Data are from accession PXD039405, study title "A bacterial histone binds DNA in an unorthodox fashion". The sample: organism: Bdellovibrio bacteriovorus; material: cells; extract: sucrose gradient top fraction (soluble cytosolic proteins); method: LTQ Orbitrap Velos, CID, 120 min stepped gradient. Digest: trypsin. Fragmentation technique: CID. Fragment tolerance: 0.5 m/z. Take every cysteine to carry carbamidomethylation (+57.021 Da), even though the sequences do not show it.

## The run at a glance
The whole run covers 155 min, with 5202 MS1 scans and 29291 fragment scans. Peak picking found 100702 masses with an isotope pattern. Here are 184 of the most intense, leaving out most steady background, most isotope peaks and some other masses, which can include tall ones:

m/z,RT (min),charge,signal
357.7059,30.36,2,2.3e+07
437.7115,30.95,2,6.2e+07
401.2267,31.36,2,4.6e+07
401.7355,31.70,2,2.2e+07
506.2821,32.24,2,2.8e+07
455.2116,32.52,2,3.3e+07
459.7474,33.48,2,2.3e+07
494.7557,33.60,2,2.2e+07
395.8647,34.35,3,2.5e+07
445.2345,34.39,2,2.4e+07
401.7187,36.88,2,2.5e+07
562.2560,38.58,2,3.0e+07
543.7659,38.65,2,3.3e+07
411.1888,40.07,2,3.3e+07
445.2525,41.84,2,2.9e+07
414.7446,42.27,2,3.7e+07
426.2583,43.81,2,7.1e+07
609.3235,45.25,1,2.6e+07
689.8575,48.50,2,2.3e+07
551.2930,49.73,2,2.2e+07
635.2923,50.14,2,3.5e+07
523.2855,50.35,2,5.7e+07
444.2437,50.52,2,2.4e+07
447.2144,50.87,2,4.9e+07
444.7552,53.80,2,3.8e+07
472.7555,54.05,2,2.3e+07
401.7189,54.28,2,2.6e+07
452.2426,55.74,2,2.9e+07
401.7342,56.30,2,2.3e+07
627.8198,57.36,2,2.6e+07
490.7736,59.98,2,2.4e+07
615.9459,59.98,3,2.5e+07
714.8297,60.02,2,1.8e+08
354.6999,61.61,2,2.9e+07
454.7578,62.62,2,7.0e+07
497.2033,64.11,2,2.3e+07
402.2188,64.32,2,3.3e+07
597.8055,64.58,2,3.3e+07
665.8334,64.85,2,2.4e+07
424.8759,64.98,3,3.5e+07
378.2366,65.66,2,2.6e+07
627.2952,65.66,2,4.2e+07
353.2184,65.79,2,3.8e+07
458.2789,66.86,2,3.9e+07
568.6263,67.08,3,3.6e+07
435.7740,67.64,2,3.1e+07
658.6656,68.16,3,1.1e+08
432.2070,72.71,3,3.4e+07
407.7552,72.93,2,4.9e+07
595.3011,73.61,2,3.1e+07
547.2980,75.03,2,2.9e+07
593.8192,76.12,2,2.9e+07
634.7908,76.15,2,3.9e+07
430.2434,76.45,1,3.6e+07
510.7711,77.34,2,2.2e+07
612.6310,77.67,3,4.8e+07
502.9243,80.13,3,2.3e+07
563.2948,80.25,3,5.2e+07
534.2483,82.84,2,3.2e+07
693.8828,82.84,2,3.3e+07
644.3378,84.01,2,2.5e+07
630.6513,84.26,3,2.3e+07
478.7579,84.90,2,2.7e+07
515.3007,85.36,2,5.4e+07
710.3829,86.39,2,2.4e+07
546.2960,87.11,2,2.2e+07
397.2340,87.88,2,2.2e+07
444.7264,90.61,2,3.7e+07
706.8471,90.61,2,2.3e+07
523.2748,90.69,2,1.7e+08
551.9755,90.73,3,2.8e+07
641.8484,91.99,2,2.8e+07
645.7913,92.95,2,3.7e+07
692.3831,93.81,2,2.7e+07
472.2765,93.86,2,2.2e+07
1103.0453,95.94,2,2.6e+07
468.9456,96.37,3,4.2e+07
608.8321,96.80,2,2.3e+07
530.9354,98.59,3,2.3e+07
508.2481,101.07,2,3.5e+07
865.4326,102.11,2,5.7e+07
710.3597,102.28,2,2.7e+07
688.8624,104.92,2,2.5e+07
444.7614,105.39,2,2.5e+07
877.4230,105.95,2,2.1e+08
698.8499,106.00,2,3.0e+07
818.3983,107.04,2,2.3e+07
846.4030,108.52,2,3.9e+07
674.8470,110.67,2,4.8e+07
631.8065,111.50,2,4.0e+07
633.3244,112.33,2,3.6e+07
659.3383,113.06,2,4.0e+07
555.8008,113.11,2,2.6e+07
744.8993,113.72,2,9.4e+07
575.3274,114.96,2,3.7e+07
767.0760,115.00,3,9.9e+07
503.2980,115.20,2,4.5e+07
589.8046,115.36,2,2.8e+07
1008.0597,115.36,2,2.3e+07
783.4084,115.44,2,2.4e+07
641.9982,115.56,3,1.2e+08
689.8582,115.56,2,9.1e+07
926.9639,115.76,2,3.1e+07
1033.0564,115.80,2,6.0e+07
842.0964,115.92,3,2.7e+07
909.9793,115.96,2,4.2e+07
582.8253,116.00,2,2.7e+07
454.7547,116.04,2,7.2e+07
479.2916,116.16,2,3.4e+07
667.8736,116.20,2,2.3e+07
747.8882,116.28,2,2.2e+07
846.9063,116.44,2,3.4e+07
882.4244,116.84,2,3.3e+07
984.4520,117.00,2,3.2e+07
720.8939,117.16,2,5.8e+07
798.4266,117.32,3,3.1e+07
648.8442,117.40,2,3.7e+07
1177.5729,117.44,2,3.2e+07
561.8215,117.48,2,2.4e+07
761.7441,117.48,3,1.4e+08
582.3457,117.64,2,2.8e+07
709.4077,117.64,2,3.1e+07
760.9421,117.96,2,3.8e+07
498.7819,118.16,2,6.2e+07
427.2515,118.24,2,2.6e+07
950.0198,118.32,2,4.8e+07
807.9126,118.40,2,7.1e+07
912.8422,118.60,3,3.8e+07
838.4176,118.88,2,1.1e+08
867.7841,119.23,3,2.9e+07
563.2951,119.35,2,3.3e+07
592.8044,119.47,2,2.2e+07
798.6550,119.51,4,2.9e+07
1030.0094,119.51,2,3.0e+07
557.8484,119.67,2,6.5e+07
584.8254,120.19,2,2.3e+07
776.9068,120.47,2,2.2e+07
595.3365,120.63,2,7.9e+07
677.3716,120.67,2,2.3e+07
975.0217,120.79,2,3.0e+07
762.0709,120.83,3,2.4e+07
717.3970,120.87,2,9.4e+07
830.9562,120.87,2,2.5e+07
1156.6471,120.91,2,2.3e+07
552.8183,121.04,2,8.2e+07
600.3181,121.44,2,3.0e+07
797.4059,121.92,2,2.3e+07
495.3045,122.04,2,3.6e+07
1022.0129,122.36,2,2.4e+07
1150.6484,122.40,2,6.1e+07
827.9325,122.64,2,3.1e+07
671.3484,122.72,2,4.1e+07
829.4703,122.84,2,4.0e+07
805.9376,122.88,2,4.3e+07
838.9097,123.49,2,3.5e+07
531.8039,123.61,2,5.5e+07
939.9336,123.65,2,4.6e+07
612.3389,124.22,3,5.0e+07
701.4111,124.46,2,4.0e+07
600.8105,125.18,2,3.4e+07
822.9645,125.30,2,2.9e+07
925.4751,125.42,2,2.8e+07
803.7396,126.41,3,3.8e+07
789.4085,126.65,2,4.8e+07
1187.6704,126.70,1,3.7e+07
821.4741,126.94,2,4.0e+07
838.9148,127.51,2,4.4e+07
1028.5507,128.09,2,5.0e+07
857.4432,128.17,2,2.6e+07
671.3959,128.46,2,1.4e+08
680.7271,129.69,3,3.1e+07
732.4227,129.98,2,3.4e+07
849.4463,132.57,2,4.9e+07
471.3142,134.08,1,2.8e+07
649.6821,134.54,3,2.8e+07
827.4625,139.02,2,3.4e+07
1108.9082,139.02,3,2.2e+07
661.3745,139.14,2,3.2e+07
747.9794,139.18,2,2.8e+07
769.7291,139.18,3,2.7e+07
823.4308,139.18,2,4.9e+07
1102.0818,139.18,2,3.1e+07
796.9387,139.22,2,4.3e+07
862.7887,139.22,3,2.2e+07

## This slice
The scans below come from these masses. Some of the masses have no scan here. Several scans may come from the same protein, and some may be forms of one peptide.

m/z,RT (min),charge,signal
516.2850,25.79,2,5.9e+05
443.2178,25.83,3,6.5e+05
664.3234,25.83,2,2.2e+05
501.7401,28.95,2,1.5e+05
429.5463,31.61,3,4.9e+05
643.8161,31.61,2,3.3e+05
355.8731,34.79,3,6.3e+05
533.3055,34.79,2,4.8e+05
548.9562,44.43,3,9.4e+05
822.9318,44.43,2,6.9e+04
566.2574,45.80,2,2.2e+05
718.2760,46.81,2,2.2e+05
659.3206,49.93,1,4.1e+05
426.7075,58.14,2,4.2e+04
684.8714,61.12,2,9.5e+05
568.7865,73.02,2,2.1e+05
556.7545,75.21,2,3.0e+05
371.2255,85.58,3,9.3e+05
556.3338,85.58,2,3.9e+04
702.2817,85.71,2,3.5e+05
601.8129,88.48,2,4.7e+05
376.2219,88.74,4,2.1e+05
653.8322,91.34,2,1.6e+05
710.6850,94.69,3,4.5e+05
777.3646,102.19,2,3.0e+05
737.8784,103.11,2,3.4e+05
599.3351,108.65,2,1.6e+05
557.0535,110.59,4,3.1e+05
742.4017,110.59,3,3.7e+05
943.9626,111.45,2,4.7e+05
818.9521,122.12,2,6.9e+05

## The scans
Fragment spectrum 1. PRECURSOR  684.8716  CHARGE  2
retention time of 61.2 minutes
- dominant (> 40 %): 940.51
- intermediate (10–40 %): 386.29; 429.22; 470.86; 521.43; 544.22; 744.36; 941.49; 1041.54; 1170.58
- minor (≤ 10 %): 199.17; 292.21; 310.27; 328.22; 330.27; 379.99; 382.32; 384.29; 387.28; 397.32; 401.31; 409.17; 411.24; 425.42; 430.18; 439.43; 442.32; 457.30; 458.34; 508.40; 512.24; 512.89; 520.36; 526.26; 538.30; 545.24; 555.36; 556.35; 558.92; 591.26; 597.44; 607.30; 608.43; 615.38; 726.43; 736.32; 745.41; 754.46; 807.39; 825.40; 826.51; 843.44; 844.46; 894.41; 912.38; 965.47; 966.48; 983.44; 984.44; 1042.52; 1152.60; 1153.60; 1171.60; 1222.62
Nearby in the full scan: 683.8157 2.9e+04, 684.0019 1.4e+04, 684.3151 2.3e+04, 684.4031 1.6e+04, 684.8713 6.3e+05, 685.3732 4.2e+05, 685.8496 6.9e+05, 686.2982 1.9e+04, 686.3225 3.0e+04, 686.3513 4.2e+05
Candidate: VVETPVEASAPAAK, high, 99%
Source protein: histidine kinase (cheA, Q6MHS1)
Peak identities: b(2) at 199.17, b(3) at 328.22, y(4) at 386.29, y(4) isotope at 387.28, a(4) at 401.31, b(4)-H2O at 411.24, b(4) at 429.22, b(4) isotope at 430.18, y(5) at 457.30, y(5) isotope at 458.34, y(10)++ at 470.86, y(11)++ at 521.43, y(6) at 544.22, y(6) isotope at 545.24, b(6)-H2O at 607.30, b(6)-H2O isotope at 608.43, b(7)-H2O at 736.32, y(8) at 744.36, y(8) isotope at 745.41, b(7) at 754.46, b(8)-H2O at 807.39, y(9) at 843.44, y(9) isotope at 844.46, b(9)-H2O at 894.41, b(9) at 912.38, y(10) at 940.51, y(10) isotope at 941.49, b(10)-H2O at 965.47, b(10) at 983.44, b(10) isotope at 984.44, y(11) at 1041.54, y(11) isotope at 1042.52, y(12)-H2O at 1152.60, y(12) at 1170.58, y(12) isotope at 1171.60, b(13) at 1222.62

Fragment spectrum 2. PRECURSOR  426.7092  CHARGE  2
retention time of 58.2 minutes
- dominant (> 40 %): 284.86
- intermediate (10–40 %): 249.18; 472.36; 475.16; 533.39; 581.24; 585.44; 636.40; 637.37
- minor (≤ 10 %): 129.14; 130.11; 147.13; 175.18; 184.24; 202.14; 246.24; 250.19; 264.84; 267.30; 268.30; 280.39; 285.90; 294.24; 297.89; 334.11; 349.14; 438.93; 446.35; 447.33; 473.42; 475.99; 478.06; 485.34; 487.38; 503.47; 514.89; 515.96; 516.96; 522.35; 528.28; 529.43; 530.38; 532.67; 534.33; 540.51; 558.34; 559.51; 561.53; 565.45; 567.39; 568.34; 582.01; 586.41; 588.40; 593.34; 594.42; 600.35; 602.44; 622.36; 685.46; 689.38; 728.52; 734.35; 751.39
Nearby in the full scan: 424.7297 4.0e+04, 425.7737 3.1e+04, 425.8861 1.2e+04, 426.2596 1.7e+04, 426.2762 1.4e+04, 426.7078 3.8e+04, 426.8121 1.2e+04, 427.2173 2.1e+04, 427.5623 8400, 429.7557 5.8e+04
Candidate: no confident match

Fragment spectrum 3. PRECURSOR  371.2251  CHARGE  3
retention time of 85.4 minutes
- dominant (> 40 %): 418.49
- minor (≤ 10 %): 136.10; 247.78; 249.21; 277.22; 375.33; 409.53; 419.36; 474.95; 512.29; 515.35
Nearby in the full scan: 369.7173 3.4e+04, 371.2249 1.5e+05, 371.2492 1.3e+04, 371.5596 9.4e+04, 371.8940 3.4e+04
Candidate: YILPIHSIR, high, 98%
Source protein: histidine kinase (cheA, Q6MHS1)
Peak identities: a(2) at 249.21, b(2) at 277.22, y(3) at 375.33, y(7)-H2O++ at 409.53, y(7)++ at 418.49, y(8)++ at 474.95, y(4) at 512.29

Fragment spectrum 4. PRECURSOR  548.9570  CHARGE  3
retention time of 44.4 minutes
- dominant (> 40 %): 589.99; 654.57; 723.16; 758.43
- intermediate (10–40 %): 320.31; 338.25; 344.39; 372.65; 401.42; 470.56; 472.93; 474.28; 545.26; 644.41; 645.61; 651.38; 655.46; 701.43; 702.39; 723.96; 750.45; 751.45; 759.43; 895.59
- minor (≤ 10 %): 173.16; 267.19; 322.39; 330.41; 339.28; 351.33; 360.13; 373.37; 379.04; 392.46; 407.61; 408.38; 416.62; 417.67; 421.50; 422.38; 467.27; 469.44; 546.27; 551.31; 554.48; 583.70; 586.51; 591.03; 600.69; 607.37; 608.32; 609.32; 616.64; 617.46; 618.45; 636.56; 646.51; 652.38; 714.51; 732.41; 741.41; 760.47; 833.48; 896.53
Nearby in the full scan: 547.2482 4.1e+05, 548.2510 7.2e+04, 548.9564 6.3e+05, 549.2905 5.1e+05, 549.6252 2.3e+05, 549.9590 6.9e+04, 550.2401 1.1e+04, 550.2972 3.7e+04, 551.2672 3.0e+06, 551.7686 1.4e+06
Candidate: SLHEALVHGGVANNAR, high, 99%
Source protein: CTP synthase (pyrG, Q6MPP0)
Peak identities: a(2) at 173.16, b(3)-H2O at 320.31, b(3) at 338.25, b(4) at 467.27, b(9)++ at 472.93, y(4) at 474.28, y(5) at 545.26, y(5) isotope at 546.27, y(11)++ at 554.48, b(12)++ at 586.51, y(12)++ at 589.99, y(6) at 644.41, y(13)-H2O++ at 645.61, b(6) at 651.38, b(6) isotope at 652.38, y(13)++ at 654.57, y(7) at 701.43, y(7) isotope at 702.39, y(14)++ at 723.16, b(7)-H2O at 732.41, y(8)-NH3 at 741.41, b(7) at 750.45, b(7) isotope at 751.45, y(8) at 758.43, y(8) isotope at 759.43, y(9) at 895.59, y(9) isotope at 896.53

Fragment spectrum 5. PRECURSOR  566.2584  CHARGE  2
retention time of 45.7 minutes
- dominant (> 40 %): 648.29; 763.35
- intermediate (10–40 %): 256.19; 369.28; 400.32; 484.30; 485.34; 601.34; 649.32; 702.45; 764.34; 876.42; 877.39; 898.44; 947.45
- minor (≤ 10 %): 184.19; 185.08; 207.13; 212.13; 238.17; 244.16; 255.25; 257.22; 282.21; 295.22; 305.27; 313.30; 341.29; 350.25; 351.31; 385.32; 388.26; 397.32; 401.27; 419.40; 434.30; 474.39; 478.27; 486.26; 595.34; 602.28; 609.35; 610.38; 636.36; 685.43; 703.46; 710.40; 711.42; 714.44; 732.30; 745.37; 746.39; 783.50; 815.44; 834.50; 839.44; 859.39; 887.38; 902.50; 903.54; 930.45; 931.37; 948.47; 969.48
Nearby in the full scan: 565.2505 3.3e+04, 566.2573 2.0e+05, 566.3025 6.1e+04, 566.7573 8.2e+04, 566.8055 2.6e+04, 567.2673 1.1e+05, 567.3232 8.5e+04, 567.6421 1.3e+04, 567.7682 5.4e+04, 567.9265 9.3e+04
Candidate: SPALDSCPQ(+0.98)R, medium, 80%; another sequence or form, very low, 20%
Source protein: Small ribosomal subunit protein uS12 (rpsL, Q6MJ11), if the peptide is right
Peak identities: b(2) at 185.08, b(3)-H2O at 238.17, b(3) at 256.19, a(4) at 341.29, b(4)-H2O at 351.31, b(4) at 369.28, y(3) at 401.27, b(5) at 484.30, y(5) at 648.29, y(5) isotope at 649.32, y(6)-H2O at 745.37, y(6) at 763.35, y(6) isotope at 764.34, y(7)-NH3 at 859.39, y(7) at 876.42, y(7) isotope at 877.39, y(8)-NH3 at 930.45, y(8)-NH3 isotope at 931.37, y(8) at 947.45, y(8) isotope at 948.47

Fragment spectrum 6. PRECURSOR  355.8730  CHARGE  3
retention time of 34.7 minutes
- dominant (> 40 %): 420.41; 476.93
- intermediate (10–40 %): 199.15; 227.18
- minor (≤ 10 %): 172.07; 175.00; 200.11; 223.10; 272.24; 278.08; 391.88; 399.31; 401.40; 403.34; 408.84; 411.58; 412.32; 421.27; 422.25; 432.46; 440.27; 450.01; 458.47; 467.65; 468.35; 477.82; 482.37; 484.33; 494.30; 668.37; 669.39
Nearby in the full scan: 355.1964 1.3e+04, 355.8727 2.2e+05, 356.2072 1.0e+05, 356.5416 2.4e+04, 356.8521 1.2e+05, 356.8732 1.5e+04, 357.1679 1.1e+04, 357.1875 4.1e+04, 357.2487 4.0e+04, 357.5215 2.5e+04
Candidate: ILGNPSHTVK, high, 99%
Source protein: CTP synthase (pyrG, Q6MPP0)
Peak identities: a(2) at 199.15, b(2) at 227.18, y(8)-H2O++ or y(8)-NH3++ at 411.58, y(8)++ at 420.41, y(9)++ at 476.93, y(6) at 668.37, y(6) isotope at 669.39

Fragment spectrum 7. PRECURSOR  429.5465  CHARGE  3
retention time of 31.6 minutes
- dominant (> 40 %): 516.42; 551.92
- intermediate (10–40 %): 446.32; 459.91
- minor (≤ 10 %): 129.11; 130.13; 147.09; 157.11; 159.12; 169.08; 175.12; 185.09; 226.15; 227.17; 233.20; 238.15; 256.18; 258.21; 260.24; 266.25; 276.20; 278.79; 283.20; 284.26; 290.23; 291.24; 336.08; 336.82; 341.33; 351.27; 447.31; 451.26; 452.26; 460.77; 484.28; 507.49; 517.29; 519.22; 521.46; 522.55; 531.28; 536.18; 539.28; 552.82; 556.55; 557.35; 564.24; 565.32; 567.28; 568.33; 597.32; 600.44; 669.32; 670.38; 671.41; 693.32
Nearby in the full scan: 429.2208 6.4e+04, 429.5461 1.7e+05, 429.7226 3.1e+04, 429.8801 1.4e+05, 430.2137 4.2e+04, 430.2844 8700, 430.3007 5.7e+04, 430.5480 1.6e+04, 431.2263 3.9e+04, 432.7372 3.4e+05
Candidate: SPALDSCPQRR, fairly high, 95%
Source protein: Small ribosomal subunit protein uS12 (rpsL, Q6MJ11)
Peak identities: b(2) at 185.09, b(3)-H2O at 238.15, b(3) at 256.18, y(7)++ at 459.91, y(8)++ at 516.42, y(4)-NH3 at 539.28, y(9)++ at 551.92, y(10)++ at 600.44

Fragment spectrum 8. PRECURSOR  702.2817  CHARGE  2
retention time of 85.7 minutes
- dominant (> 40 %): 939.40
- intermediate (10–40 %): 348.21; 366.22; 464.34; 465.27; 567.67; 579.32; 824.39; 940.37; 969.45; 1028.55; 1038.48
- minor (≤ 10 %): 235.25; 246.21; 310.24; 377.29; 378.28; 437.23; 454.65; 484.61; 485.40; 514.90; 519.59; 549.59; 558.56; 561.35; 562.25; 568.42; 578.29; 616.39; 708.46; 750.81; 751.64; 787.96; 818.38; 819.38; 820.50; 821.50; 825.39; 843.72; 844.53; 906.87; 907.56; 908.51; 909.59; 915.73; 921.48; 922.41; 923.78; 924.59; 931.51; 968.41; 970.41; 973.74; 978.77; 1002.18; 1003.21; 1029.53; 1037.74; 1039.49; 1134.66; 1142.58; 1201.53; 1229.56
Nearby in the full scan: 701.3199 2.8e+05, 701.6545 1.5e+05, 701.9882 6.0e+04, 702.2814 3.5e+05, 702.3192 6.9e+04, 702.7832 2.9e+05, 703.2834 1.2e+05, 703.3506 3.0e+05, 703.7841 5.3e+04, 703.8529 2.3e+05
Candidate: DSYVDMNDSMAR, high, 99%
Source protein: Aminoglycoside phosphotransferase domain-containing protein (Bd0154, Q6MRD4)
Peak identities: y(2) at 246.21, b(3)-H2O at 348.21, b(3) at 366.22, y(3) at 377.29, a(4) at 437.23, y(4) at 464.34, b(4) at 465.27, y(5)-H2O at 561.35, y(5) at 579.32, y(7) at 824.39, b(7) at 825.39, y(8)-H2O at 921.48, y(8) at 939.40, y(9) at 1038.48, y(9) isotope at 1039.49, b(11) at 1229.56

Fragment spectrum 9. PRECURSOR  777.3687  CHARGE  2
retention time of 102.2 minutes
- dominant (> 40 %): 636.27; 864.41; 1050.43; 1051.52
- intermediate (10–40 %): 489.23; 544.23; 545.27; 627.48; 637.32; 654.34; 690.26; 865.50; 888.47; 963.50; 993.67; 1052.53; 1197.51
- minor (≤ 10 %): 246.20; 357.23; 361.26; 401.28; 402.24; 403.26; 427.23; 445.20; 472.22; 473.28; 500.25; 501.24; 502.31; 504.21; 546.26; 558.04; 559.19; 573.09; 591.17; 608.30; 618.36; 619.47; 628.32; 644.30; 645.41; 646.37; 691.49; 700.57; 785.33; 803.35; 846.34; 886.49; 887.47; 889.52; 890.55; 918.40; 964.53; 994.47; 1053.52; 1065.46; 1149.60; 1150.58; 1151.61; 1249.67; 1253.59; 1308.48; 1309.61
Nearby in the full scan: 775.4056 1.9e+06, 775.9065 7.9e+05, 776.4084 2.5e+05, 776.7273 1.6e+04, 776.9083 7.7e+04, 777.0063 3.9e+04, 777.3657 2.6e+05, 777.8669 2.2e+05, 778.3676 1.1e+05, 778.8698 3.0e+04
Candidate: LDQM(+15.99)SVIDFQDAR, high, 99%
Source protein: Aminoglycoside phosphotransferase domain-containing protein (Bd0154, Q6MRD4)
Peak identities: y(2) at 246.20, b(3) at 357.23, y(3) at 361.26, y(4)-NH3 at 472.22, y(4) at 489.23, b(4) at 504.21, b(5) at 591.17, y(5)-H2O at 618.36, y(5) at 636.27, y(5) isotope at 637.32, y(11)-H2O++ at 654.34, b(6) at 690.26, b(7)-H2O at 785.33, b(7) at 803.35, y(7)-H2O at 846.34, y(7) at 864.41, y(7) isotope at 865.50, b(8) at 918.40, y(8) at 963.50, y(8) isotope at 964.53, y(9) at 1050.43, y(9) isotope at 1051.52, b(9) at 1065.46, y(10) at 1197.51

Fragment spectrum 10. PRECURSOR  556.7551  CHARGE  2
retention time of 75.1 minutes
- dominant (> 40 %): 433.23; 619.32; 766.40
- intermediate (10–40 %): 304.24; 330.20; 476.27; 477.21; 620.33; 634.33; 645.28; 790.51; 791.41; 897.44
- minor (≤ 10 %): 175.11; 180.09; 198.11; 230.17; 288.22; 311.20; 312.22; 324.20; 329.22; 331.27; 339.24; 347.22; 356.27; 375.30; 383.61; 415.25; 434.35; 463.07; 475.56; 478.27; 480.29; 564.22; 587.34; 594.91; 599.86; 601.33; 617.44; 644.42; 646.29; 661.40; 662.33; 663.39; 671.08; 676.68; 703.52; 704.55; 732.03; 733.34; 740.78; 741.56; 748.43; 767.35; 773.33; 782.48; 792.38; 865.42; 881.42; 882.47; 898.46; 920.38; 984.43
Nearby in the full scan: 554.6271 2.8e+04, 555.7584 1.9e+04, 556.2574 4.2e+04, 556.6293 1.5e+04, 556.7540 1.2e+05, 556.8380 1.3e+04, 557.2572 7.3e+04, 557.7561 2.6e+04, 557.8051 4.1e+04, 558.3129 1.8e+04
Candidate: QSMFSVEER, high, 99%
Source protein: Phosphopantetheine adenylyltransferase (coaD, Q6MQ60)
Peak identities: y(1) at 175.11, b(2)-H2O at 198.11, y(2) at 304.24, b(3)-H2O at 329.22, b(3)-NH3 at 330.20, b(3) at 347.22, y(3)-H2O at 415.25, y(3) at 433.23, y(3) isotope at 434.35, b(4)-H2O at 476.27, b(4)-NH3 at 477.21, b(4)-NH3 isotope at 478.27, b(5)-NH3 at 564.22, y(5)-H2O at 601.33, y(5) at 619.32, y(5) isotope at 620.33, b(6)-NH3 at 663.39, y(6)-H2O at 748.43, y(6) at 766.40, y(6) isotope at 767.35, y(7) at 897.44, y(7) isotope at 898.46, b(8)-H2O at 920.38, y(8) at 984.43

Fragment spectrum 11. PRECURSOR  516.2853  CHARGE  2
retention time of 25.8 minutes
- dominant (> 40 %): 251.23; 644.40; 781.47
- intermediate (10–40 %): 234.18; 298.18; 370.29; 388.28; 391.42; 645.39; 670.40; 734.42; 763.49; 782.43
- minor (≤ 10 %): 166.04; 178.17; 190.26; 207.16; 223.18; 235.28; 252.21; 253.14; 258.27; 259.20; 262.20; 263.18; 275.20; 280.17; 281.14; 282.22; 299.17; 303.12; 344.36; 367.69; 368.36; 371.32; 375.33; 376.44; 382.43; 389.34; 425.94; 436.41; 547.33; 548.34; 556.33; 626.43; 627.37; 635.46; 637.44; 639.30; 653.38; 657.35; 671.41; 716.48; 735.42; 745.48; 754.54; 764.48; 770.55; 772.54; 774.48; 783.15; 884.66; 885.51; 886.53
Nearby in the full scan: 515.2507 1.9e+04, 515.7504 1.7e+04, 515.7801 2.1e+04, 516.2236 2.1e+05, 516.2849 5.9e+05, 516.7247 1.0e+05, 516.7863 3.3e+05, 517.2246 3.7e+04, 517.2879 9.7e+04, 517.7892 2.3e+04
Candidate: IHHPATLDK, high, 99%
Source protein: Aminoglycoside phosphotransferase domain-containing protein (Bd0154, Q6MRD4)
Peak identities: a(2) at 223.18, b(2)-NH3 or b(4)-H2O++ at 234.18, b(2) at 251.23, y(2) at 262.20, b(3)-H2O at 370.29, b(3)-H2O isotope at 371.32, y(3) at 375.33, y(3) isotope at 376.44, b(3) at 388.28, b(3) isotope at 389.34, y(7)++ at 391.42, y(5) at 547.33, y(5) isotope at 548.34, y(6)-H2O at 626.43, y(6) at 644.40, y(6) isotope at 645.39, b(6) at 657.35, y(7)-H2O at 763.49, b(7) at 770.55, y(7) at 781.47, y(7) isotope at 782.43, b(8) at 885.51, b(8) isotope at 886.53

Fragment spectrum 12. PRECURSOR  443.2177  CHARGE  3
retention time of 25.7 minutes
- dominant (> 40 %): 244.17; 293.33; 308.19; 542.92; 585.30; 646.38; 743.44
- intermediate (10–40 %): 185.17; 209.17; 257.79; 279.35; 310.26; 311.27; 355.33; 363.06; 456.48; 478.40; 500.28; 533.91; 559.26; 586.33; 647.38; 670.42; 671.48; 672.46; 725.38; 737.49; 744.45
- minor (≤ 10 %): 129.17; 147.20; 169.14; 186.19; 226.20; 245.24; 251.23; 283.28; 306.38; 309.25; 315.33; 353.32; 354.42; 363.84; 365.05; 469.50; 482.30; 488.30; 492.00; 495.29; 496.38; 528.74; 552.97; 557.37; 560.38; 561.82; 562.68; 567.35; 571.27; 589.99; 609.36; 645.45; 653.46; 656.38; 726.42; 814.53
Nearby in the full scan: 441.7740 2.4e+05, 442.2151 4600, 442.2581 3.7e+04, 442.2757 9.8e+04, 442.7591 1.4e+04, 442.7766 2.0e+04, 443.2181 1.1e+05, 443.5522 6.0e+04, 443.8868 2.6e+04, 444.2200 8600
Candidate: HAHAPAPSADEPK, high, 99%
Source protein: histidine kinase (cheA, Q6MHS1)
Peak identities: y(1)-H2O at 129.17, y(1) at 147.20, b(2) at 209.17, y(2)-H2O at 226.20, y(2) at 244.17, b(5)++ at 257.79, b(6)++ at 293.33, y(3)-H2O at 355.33, y(9)++ at 456.48, b(10)++ at 478.40, y(4) at 488.30, y(10)++ at 492.00, b(11)-H2O++ at 533.91, b(11)++ at 542.92, y(5) at 559.26, b(6)-H2O at 567.35, b(6) at 585.30, b(6) isotope at 586.33, y(6) at 646.38, y(6) isotope at 647.38, y(7)-H2O at 725.38, y(7)-H2O isotope at 726.42, y(7) at 743.44, y(7) isotope at 744.45, y(8) at 814.53

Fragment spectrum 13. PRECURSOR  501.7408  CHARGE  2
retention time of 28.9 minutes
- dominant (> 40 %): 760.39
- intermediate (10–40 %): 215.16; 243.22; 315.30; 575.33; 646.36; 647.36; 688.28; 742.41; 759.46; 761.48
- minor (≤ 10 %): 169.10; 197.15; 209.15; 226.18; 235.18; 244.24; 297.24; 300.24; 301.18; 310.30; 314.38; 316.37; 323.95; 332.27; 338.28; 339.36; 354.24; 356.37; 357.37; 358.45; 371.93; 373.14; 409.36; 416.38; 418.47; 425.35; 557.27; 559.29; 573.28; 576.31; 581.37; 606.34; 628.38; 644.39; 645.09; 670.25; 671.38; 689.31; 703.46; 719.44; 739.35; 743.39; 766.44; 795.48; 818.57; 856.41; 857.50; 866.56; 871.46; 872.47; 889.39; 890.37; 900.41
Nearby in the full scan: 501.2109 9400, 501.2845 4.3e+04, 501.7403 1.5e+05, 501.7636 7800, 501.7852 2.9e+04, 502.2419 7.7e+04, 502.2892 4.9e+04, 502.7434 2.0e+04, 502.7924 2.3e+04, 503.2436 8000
Candidate: LENSEDPAK, high, 99%
Source protein: histidine kinase (cheA, Q6MHS1)
Peak identities: a(2) at 215.16, b(2) at 243.22, y(3)-H2O at 297.24, y(3) at 315.30, y(7)-H2O++ at 371.93, y(5) at 559.29, b(5) at 573.28, y(6)-H2O at 628.38, y(6) at 646.36, y(6) isotope at 647.36, b(6)-H2O at 670.25, b(6) at 688.28, b(6) isotope at 689.31, y(7)-H2O at 742.41, y(7) at 760.39, y(7) isotope at 761.48, b(8) at 856.41, y(8)-H2O at 871.46, y(8)-NH3 at 872.47, y(8) at 889.39, y(8) isotope at 890.37

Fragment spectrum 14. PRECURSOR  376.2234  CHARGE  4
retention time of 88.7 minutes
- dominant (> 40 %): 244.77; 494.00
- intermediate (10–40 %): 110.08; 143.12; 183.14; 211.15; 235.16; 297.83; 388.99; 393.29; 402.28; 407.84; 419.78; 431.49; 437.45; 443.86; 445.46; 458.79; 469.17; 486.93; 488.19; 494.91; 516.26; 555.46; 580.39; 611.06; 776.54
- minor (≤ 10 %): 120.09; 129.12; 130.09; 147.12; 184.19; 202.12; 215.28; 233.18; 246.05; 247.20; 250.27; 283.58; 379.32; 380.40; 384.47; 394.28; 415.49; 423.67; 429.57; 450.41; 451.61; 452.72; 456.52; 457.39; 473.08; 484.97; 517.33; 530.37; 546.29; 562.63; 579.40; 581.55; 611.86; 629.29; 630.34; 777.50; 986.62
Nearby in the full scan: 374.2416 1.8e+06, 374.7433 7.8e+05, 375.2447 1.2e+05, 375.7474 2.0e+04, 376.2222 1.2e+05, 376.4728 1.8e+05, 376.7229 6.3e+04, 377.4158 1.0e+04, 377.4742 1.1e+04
Candidate: PLAPHPLFVHFVK, high, 99%
Source protein: CTP synthase (pyrG, Q6MPP0)
Peak identities: imm(H) at 110.08, imm(F) at 120.09, y(1)-H2O at 129.12, y(1)-NH3 at 130.09, y(1) at 147.12, a(2) at 183.14, b(2) at 211.15, y(2) at 246.05, b(4) at 379.32, y(6)++ at 388.99, y(3) at 393.29, y(3) isotope at 394.28, y(10)+++ at 407.84, b(11)+++ at 419.78, y(11)+++ at 431.49, b(8)++ at 437.45, y(7)++ at 445.46, y(12)+++ at 469.17, b(9)++ at 486.93, y(8)++ at 494.00, b(5) at 516.26, b(5) isotope at 517.33, y(4) at 530.37, b(10)++ at 555.46, y(9)++ at 562.63, y(10)++ at 611.06, y(6) at 776.54, y(6) isotope at 777.50, y(8) at 986.62

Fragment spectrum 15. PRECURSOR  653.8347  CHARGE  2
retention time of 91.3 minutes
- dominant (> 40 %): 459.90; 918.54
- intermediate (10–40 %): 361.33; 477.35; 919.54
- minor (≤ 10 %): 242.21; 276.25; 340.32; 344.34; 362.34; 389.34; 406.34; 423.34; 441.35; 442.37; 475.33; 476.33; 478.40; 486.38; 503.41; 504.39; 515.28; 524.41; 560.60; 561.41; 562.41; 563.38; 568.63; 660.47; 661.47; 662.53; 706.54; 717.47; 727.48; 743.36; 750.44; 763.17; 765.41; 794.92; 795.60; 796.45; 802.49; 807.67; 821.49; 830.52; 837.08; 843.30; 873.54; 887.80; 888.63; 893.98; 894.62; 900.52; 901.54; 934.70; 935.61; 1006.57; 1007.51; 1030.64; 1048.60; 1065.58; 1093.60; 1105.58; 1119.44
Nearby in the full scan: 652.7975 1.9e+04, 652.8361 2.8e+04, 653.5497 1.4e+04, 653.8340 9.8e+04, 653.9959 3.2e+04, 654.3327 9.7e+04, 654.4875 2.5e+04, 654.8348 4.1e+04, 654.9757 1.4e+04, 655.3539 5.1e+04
Candidate: LGAFPCAIASGSR, high, 99%
Source protein: CTP synthase (pyrG, Q6MPP0)
Peak identities: b(3) at 242.21, a(4) at 361.33, b(4) at 389.34, y(4) at 406.34, y(9)++ at 459.90, y(5) at 477.35, y(5) isotope at 478.40, y(7) at 661.47, y(7) isotope at 662.53, b(7) at 717.47, a(8) at 802.49, y(8) at 821.49, b(8) at 830.52, y(9) at 918.54, y(9) isotope at 919.54, y(10)-NH3 at 1048.60, y(10) at 1065.58

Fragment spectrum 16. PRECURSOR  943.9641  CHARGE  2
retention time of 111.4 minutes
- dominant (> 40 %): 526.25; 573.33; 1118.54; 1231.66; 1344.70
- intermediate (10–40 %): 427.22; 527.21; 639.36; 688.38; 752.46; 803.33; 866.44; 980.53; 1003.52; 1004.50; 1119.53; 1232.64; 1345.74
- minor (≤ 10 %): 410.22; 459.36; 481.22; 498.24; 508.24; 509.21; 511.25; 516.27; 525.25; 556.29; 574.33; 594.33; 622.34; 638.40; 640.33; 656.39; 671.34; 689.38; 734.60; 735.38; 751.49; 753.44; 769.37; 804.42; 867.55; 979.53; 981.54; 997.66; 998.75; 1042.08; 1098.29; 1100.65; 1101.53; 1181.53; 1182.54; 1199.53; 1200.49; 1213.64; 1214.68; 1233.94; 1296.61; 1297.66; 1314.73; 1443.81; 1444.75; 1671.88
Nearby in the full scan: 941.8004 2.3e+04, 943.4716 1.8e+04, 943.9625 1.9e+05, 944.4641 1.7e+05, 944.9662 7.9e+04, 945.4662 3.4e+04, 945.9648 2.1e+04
Candidate: QSGGNVIIDISDDGGGINR, high, 99%
Source protein: histidine kinase (cheA, Q6MHS1)
Peak identities: b(5)-NH3 at 427.22, y(4) at 459.36, y(5)-H2O at 498.24, y(5) at 516.27, b(6)-H2O at 525.25, b(6)-NH3 at 526.25, b(6)-NH3 isotope at 527.21, y(6)-NH3 at 556.29, y(6) at 573.33, y(6) isotope at 574.33, b(7)-H2O at 638.40, b(7)-NH3 at 639.36, b(7)-NH3 isotope at 640.33, b(7) at 656.39, y(7)-NH3 at 671.34, y(7) at 688.38, y(7) isotope at 689.38, b(8)-H2O at 751.49, b(8)-NH3 at 752.46, b(8)-NH3 isotope at 753.44, b(8) at 769.37, y(8) at 803.33, y(8) isotope at 804.42, b(9)-H2O at 866.44, b(10)-H2O at 979.53, b(10)-NH3 at 980.53, b(10)-NH3 isotope at 981.54, b(10) at 997.66, b(10) isotope at 998.75, y(10) at 1003.52, y(10) isotope at 1004.50, y(11)-H2O at 1100.65, y(11) at 1118.54, y(11) isotope at 1119.53, b(12)-H2O at 1181.53, b(12) at 1199.53, b(12) isotope at 1200.49, y(12)-H2O at 1213.64, y(12) at 1231.66, y(12) isotope at 1232.64, b(13)-H2O at 1296.61, b(13) at 1314.73, y(13) at 1344.70, y(13) isotope at 1345.74, y(14) at 1443.81, y(14) isotope at 1444.75, y(17) at 1671.88

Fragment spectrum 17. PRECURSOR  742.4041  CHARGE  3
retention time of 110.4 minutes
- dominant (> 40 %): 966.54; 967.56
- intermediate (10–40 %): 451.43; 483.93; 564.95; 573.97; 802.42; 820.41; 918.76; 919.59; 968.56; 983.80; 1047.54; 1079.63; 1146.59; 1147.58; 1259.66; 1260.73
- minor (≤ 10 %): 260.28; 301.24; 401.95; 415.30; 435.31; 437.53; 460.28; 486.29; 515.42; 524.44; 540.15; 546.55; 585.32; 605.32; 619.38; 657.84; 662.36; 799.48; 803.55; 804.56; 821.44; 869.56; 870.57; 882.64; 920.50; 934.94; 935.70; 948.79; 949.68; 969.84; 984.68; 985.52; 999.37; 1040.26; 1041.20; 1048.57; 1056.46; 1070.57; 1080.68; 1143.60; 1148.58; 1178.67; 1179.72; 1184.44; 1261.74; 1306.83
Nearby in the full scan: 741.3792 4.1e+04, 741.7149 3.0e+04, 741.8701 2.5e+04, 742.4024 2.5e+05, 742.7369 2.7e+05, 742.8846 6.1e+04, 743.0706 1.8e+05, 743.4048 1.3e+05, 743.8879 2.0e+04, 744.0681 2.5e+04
Candidate: RGDYLGGTVQVIPHITEEIK, high, 99%
Source protein: CTP synthase (pyrG, Q6MPP0)
Peak identities: y(2) at 260.28, y(7)++ at 435.31, b(9)-H2O++ at 451.43, b(9)++ at 460.28, y(8)++ at 483.93, b(10)-H2O++ at 515.42, b(10)++ at 524.44, b(11)-H2O++ at 564.95, b(11)++ at 573.97, b(5) at 605.32, y(5) at 619.38, b(6) at 662.36, b(8) at 820.41, b(8) isotope at 821.44, y(7) at 869.56, b(17)++ at 918.76, y(8) at 966.54, y(8) isotope at 967.56, b(18)++ at 983.80, b(19)++ at 1040.26, b(10) at 1047.54, b(10) isotope at 1048.57, y(9) at 1079.63, y(9) isotope at 1080.68, b(11) at 1146.59, b(11) isotope at 1147.58, y(10) at 1178.67, y(10) isotope at 1179.72, b(12) at 1259.66, b(12) isotope at 1260.73, y(11) at 1306.83

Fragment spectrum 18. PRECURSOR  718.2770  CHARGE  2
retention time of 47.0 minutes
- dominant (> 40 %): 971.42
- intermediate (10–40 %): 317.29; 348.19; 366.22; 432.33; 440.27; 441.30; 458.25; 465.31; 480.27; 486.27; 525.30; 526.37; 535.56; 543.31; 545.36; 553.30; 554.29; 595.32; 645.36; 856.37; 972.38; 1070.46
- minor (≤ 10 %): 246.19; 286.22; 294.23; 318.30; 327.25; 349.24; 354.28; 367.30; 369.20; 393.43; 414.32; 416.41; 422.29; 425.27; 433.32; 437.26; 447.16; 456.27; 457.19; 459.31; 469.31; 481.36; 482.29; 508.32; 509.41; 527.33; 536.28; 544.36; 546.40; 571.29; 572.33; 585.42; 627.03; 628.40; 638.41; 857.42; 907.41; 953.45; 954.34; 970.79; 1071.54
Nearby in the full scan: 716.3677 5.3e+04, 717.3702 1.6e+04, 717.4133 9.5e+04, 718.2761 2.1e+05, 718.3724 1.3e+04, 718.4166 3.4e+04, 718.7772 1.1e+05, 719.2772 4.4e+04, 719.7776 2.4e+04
Relative to scan 8, this peptide measures about 31.99 Da heavier. The peaks in common include that scan's b(3), b(4) and y(2). Shifted by that mass: that scan's y(7) to 856.37, y(8) to 971.42, y(9) to 1070.46.
Candidate: DSYVDM(+15.99)NDSM(+15.99)AR, high, 99%
Source protein: Aminoglycoside phosphotransferase domain-containing protein (Bd0154, Q6MRD4)
Peak identities: y(2) at 246.19, b(3)-H2O at 348.19, b(3) at 366.22, b(3) isotope at 367.30, a(4) at 437.26, b(4)-H2O at 447.16, b(4) at 465.31, y(4) at 480.27, y(4) isotope at 481.36, y(8)++ at 486.27, y(5) at 595.32, y(7) at 856.37, y(7) isotope at 857.42, y(8)-H2O at 953.45, y(8)-NH3 at 954.34, y(8) at 971.42, y(8) isotope at 972.38, y(9) at 1070.46, y(9) isotope at 1071.54

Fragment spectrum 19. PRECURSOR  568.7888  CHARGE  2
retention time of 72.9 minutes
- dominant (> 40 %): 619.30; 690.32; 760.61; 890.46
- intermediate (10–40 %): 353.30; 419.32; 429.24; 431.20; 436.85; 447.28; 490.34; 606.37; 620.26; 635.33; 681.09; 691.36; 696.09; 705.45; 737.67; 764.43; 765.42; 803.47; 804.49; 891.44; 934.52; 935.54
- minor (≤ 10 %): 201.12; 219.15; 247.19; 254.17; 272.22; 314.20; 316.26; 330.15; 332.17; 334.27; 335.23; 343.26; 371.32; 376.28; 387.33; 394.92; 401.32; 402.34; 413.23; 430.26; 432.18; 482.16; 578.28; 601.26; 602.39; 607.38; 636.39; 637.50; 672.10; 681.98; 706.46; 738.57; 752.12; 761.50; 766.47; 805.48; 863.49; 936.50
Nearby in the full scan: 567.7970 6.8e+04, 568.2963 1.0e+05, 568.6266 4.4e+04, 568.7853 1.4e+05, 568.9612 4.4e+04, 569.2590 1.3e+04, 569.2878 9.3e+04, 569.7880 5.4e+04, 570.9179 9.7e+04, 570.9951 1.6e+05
Candidate: VFSLAGDASNR, high, 99%
Source protein: Aminoglycoside phosphotransferase domain-containing protein (Bd0154, Q6MRD4)
Peak identities: a(2) at 219.15, b(2) at 247.19, y(2)-NH3 at 272.22, b(3)-H2O at 316.26, b(3) at 334.27, y(3) at 376.28, a(4) at 419.32, b(4)-H2O or y(4)-H2O at 429.24, y(4) or b(4) at 447.28, a(5) at 490.34, y(6)-H2O at 601.26, y(6) at 619.30, y(6) isotope at 620.26, y(7) at 690.32, y(7) isotope at 691.36, y(8) at 803.47, y(9) at 890.46, y(9) isotope at 891.44, a(10) at 934.52

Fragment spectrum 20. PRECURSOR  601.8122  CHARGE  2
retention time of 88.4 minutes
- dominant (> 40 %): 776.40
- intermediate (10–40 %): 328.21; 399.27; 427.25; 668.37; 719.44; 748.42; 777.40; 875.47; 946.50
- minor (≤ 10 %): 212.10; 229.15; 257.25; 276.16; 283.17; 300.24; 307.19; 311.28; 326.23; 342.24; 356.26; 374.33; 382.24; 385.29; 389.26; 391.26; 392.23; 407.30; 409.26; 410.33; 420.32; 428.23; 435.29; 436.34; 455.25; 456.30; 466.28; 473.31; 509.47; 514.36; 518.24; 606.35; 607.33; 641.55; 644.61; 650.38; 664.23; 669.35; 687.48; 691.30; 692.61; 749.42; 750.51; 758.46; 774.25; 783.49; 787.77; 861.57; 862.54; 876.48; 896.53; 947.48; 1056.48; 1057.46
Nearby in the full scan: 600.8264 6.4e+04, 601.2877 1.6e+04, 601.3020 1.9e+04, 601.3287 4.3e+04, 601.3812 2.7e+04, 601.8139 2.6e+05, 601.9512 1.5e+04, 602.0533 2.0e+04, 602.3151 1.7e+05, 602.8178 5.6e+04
Candidate: GGAAAVGLADLCK, high, 99%
Source protein: histidine kinase (cheA, Q6MHS1)
Peak identities: a(4) at 229.15, b(4) at 257.25, a(5) at 300.24, y(2) at 307.19, b(5) at 328.21, a(6) at 399.27, b(6)-H2O at 409.26, y(3) at 420.32, b(6) at 427.25, b(6) isotope at 428.23, b(7)-H2O at 466.28, y(4)-NH3 at 518.24, y(5) at 606.35, y(5) isotope at 607.33, b(9)-H2O at 650.38, b(9) at 668.37, b(9) isotope at 669.35, y(6) at 719.44, y(7)-H2O at 758.46, y(7) at 776.40, y(7) isotope at 777.40, b(10) at 783.49, y(8) at 875.47, y(8) isotope at 876.48, b(11) at 896.53, y(9) at 946.50, y(9) isotope at 947.48, b(12) at 1056.48, b(12) isotope at 1057.46

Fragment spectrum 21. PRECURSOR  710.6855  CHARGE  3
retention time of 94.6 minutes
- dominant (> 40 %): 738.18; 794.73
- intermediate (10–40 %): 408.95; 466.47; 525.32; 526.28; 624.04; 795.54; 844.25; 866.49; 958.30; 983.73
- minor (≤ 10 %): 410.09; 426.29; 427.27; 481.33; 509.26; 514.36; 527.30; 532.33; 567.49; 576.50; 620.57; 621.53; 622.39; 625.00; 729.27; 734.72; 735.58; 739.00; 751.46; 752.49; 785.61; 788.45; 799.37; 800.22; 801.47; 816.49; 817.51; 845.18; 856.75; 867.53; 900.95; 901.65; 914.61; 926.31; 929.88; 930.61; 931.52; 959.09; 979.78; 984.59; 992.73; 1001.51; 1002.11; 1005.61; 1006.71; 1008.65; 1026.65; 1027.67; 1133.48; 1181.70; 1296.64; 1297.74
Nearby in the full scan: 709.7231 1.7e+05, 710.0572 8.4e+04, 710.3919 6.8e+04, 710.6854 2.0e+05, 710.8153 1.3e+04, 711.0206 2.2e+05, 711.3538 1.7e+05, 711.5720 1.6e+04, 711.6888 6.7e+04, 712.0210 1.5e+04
Candidate: QSGGNVIIDISDDGGGINRDK, high, 99%
Source protein: histidine kinase (cheA, Q6MHS1)
Peak identities: y(8)++ at 408.95, y(9)++ at 466.47, y(4)-H2O at 514.36, b(6)-H2O at 525.32, b(6)-NH3 at 526.28, b(6)-NH3 isotope at 527.30, y(4) at 532.33, y(11)++ at 567.49, y(12)++ at 624.04, y(14)++ at 738.18, b(8)-H2O at 751.46, y(15)++ at 794.73, b(17)++ at 800.22, y(8) at 816.49, y(8) isotope at 817.51, y(16)++ at 844.25, b(9)-H2O at 866.49, b(9)-H2O isotope at 867.53, y(17)++ at 900.95, y(9) at 931.52, y(19)++ at 958.30, b(20)-H2O++ at 983.73, y(20)++ at 1001.51, y(11) at 1133.48

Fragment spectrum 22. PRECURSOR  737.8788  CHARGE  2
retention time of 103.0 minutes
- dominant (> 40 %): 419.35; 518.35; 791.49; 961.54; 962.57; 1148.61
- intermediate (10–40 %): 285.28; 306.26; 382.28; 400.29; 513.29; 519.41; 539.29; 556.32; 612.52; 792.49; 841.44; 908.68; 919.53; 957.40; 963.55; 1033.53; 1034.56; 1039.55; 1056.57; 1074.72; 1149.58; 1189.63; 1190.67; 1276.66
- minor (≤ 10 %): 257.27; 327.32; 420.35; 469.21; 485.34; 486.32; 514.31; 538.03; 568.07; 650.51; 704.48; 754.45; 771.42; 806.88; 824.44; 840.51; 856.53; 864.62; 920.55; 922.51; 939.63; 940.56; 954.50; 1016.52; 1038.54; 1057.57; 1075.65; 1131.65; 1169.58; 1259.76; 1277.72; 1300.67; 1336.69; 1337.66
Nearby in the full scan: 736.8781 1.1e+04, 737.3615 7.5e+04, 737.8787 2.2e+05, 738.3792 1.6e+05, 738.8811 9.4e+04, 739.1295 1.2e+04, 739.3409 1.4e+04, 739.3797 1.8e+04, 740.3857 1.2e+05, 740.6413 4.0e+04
Candidate: VVQDNQSWVLMR, high, 99%
Source protein: Aminoglycoside phosphotransferase domain-containing protein (Bd0154, Q6MRD4)
Peak identities: y(2) at 306.26, b(3) at 327.32, y(3) at 419.35, y(3) isotope at 420.35, y(4) at 518.35, y(4) isotope at 519.41, b(5)-NH3 at 539.29, b(5) at 556.32, y(5) at 704.48, b(7)-NH3 at 754.45, b(7) at 771.42, y(6) at 791.49, y(6) isotope at 792.49, y(7) at 919.53, y(7) isotope at 920.55, b(8)-H2O at 939.63, b(8)-NH3 at 940.56, b(8) at 957.40, y(8)-NH3 at 1016.52, y(8) at 1033.53, y(8) isotope at 1034.56, b(9)-H2O at 1038.54, b(9)-NH3 at 1039.55, b(9) at 1056.57, b(9) isotope at 1057.57, y(9)-NH3 at 1131.65, y(9) at 1148.61, y(9) isotope at 1149.58, b(10) at 1169.58, y(10)-NH3 at 1259.76, y(10) at 1276.66, y(10) isotope at 1277.72, b(11) at 1300.67

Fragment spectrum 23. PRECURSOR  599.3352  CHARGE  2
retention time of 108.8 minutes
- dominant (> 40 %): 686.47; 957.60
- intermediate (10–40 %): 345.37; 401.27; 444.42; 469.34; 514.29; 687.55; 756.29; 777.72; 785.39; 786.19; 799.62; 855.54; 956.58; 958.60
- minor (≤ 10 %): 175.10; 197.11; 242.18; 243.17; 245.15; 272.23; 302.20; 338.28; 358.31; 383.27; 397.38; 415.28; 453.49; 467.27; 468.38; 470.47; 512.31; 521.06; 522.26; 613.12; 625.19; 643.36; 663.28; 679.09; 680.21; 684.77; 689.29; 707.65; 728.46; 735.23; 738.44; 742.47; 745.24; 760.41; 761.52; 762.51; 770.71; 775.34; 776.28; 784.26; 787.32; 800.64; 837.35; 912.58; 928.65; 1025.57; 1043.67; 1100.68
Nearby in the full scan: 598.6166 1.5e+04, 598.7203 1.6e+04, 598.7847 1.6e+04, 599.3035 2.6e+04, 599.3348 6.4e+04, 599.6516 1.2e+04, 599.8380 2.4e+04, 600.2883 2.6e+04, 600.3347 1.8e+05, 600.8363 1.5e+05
Candidate: unknown

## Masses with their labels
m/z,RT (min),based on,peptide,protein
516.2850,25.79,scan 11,IHHPATLDK,Aminoglycoside phosphotransferase domain-containing protein (Q6MRD4)
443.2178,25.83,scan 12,HAHAPAPSADEPK,cheA
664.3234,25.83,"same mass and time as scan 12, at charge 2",HAHAPAPSADEPK,cheA
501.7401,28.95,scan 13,LENSEDPAK,cheA
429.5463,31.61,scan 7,SPALDSCPQRR,rpsL
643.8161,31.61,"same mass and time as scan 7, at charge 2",SPALDSCPQRR,rpsL
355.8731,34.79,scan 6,ILGNPSHTVK,pyrG
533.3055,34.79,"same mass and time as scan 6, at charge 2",ILGNPSHTVK,pyrG
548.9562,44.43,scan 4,SLHEALVHGGVANNAR,pyrG
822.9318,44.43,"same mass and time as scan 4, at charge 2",SLHEALVHGGVANNAR,pyrG
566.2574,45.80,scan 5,SPALDSCPQ(+0.98)R (uncertain),"rpsL, if the peptide is right"
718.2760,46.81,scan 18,DSYVDM(+15.99)NDSM(+15.99)AR,Aminoglycoside phosphotransferase domain-containing protein (Q6MRD4)
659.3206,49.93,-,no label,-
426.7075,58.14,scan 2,no label,-
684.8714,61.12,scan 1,VVETPVEASAPAAK,cheA
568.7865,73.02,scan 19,VFSLAGDASNR,Aminoglycoside phosphotransferase domain-containing protein (Q6MRD4)
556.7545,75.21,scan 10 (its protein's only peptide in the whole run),QSMFSVEER,coaD (rests on one peptide)
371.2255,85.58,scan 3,YILPIHSIR,cheA
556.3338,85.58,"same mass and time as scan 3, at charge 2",YILPIHSIR,cheA
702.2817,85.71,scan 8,DSYVDMNDSMAR,Aminoglycoside phosphotransferase domain-containing protein (Q6MRD4)
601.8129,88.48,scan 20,GGAAAVGLADLCK,cheA
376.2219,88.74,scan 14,PLAPHPLFVHFVK,pyrG
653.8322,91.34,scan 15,LGAFPCAIASGSR,pyrG
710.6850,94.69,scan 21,QSGGNVIIDISDDGGGINRDK,cheA
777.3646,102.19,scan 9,LDQM(+15.99)SVIDFQDAR,Aminoglycoside phosphotransferase domain-containing protein (Q6MRD4)
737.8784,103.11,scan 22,VVQDNQSWVLMR,Aminoglycoside phosphotransferase domain-containing protein (Q6MRD4)
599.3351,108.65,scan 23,no label,-
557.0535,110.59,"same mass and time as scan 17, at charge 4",RGDYLGGTVQVIPHITEEIK,pyrG
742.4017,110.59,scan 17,RGDYLGGTVQVIPHITEEIK,pyrG
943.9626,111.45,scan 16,QSGGNVIIDISDDGGGINR,cheA
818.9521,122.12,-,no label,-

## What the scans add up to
- Scans 1, 3, 12, 13, 16, 20 and 21: 7 peptides of histidine kinase (cheA, Q6MHS1). These scans cover residues 21-29, 43-55, 127-139, 218-231, 408-428 and 527-535 of its 671 residues.
- Scans 4, 6, 14, 15 and 17: 5 peptides of CTP synthase (pyrG, Q6MPP0). These scans cover residues 105-124, 282-291, 307-322, 435-447 and 516-528 of its 534 residues.
- Scans 8, 9, 11, 18, 19 and 22: 5 peptides of Aminoglycoside phosphotransferase domain-containing protein (Bd0154, Q6MRD4). These scans cover residues 30-40, 45-56, 131-139, 214-226 and 240-251 of its 346 residues.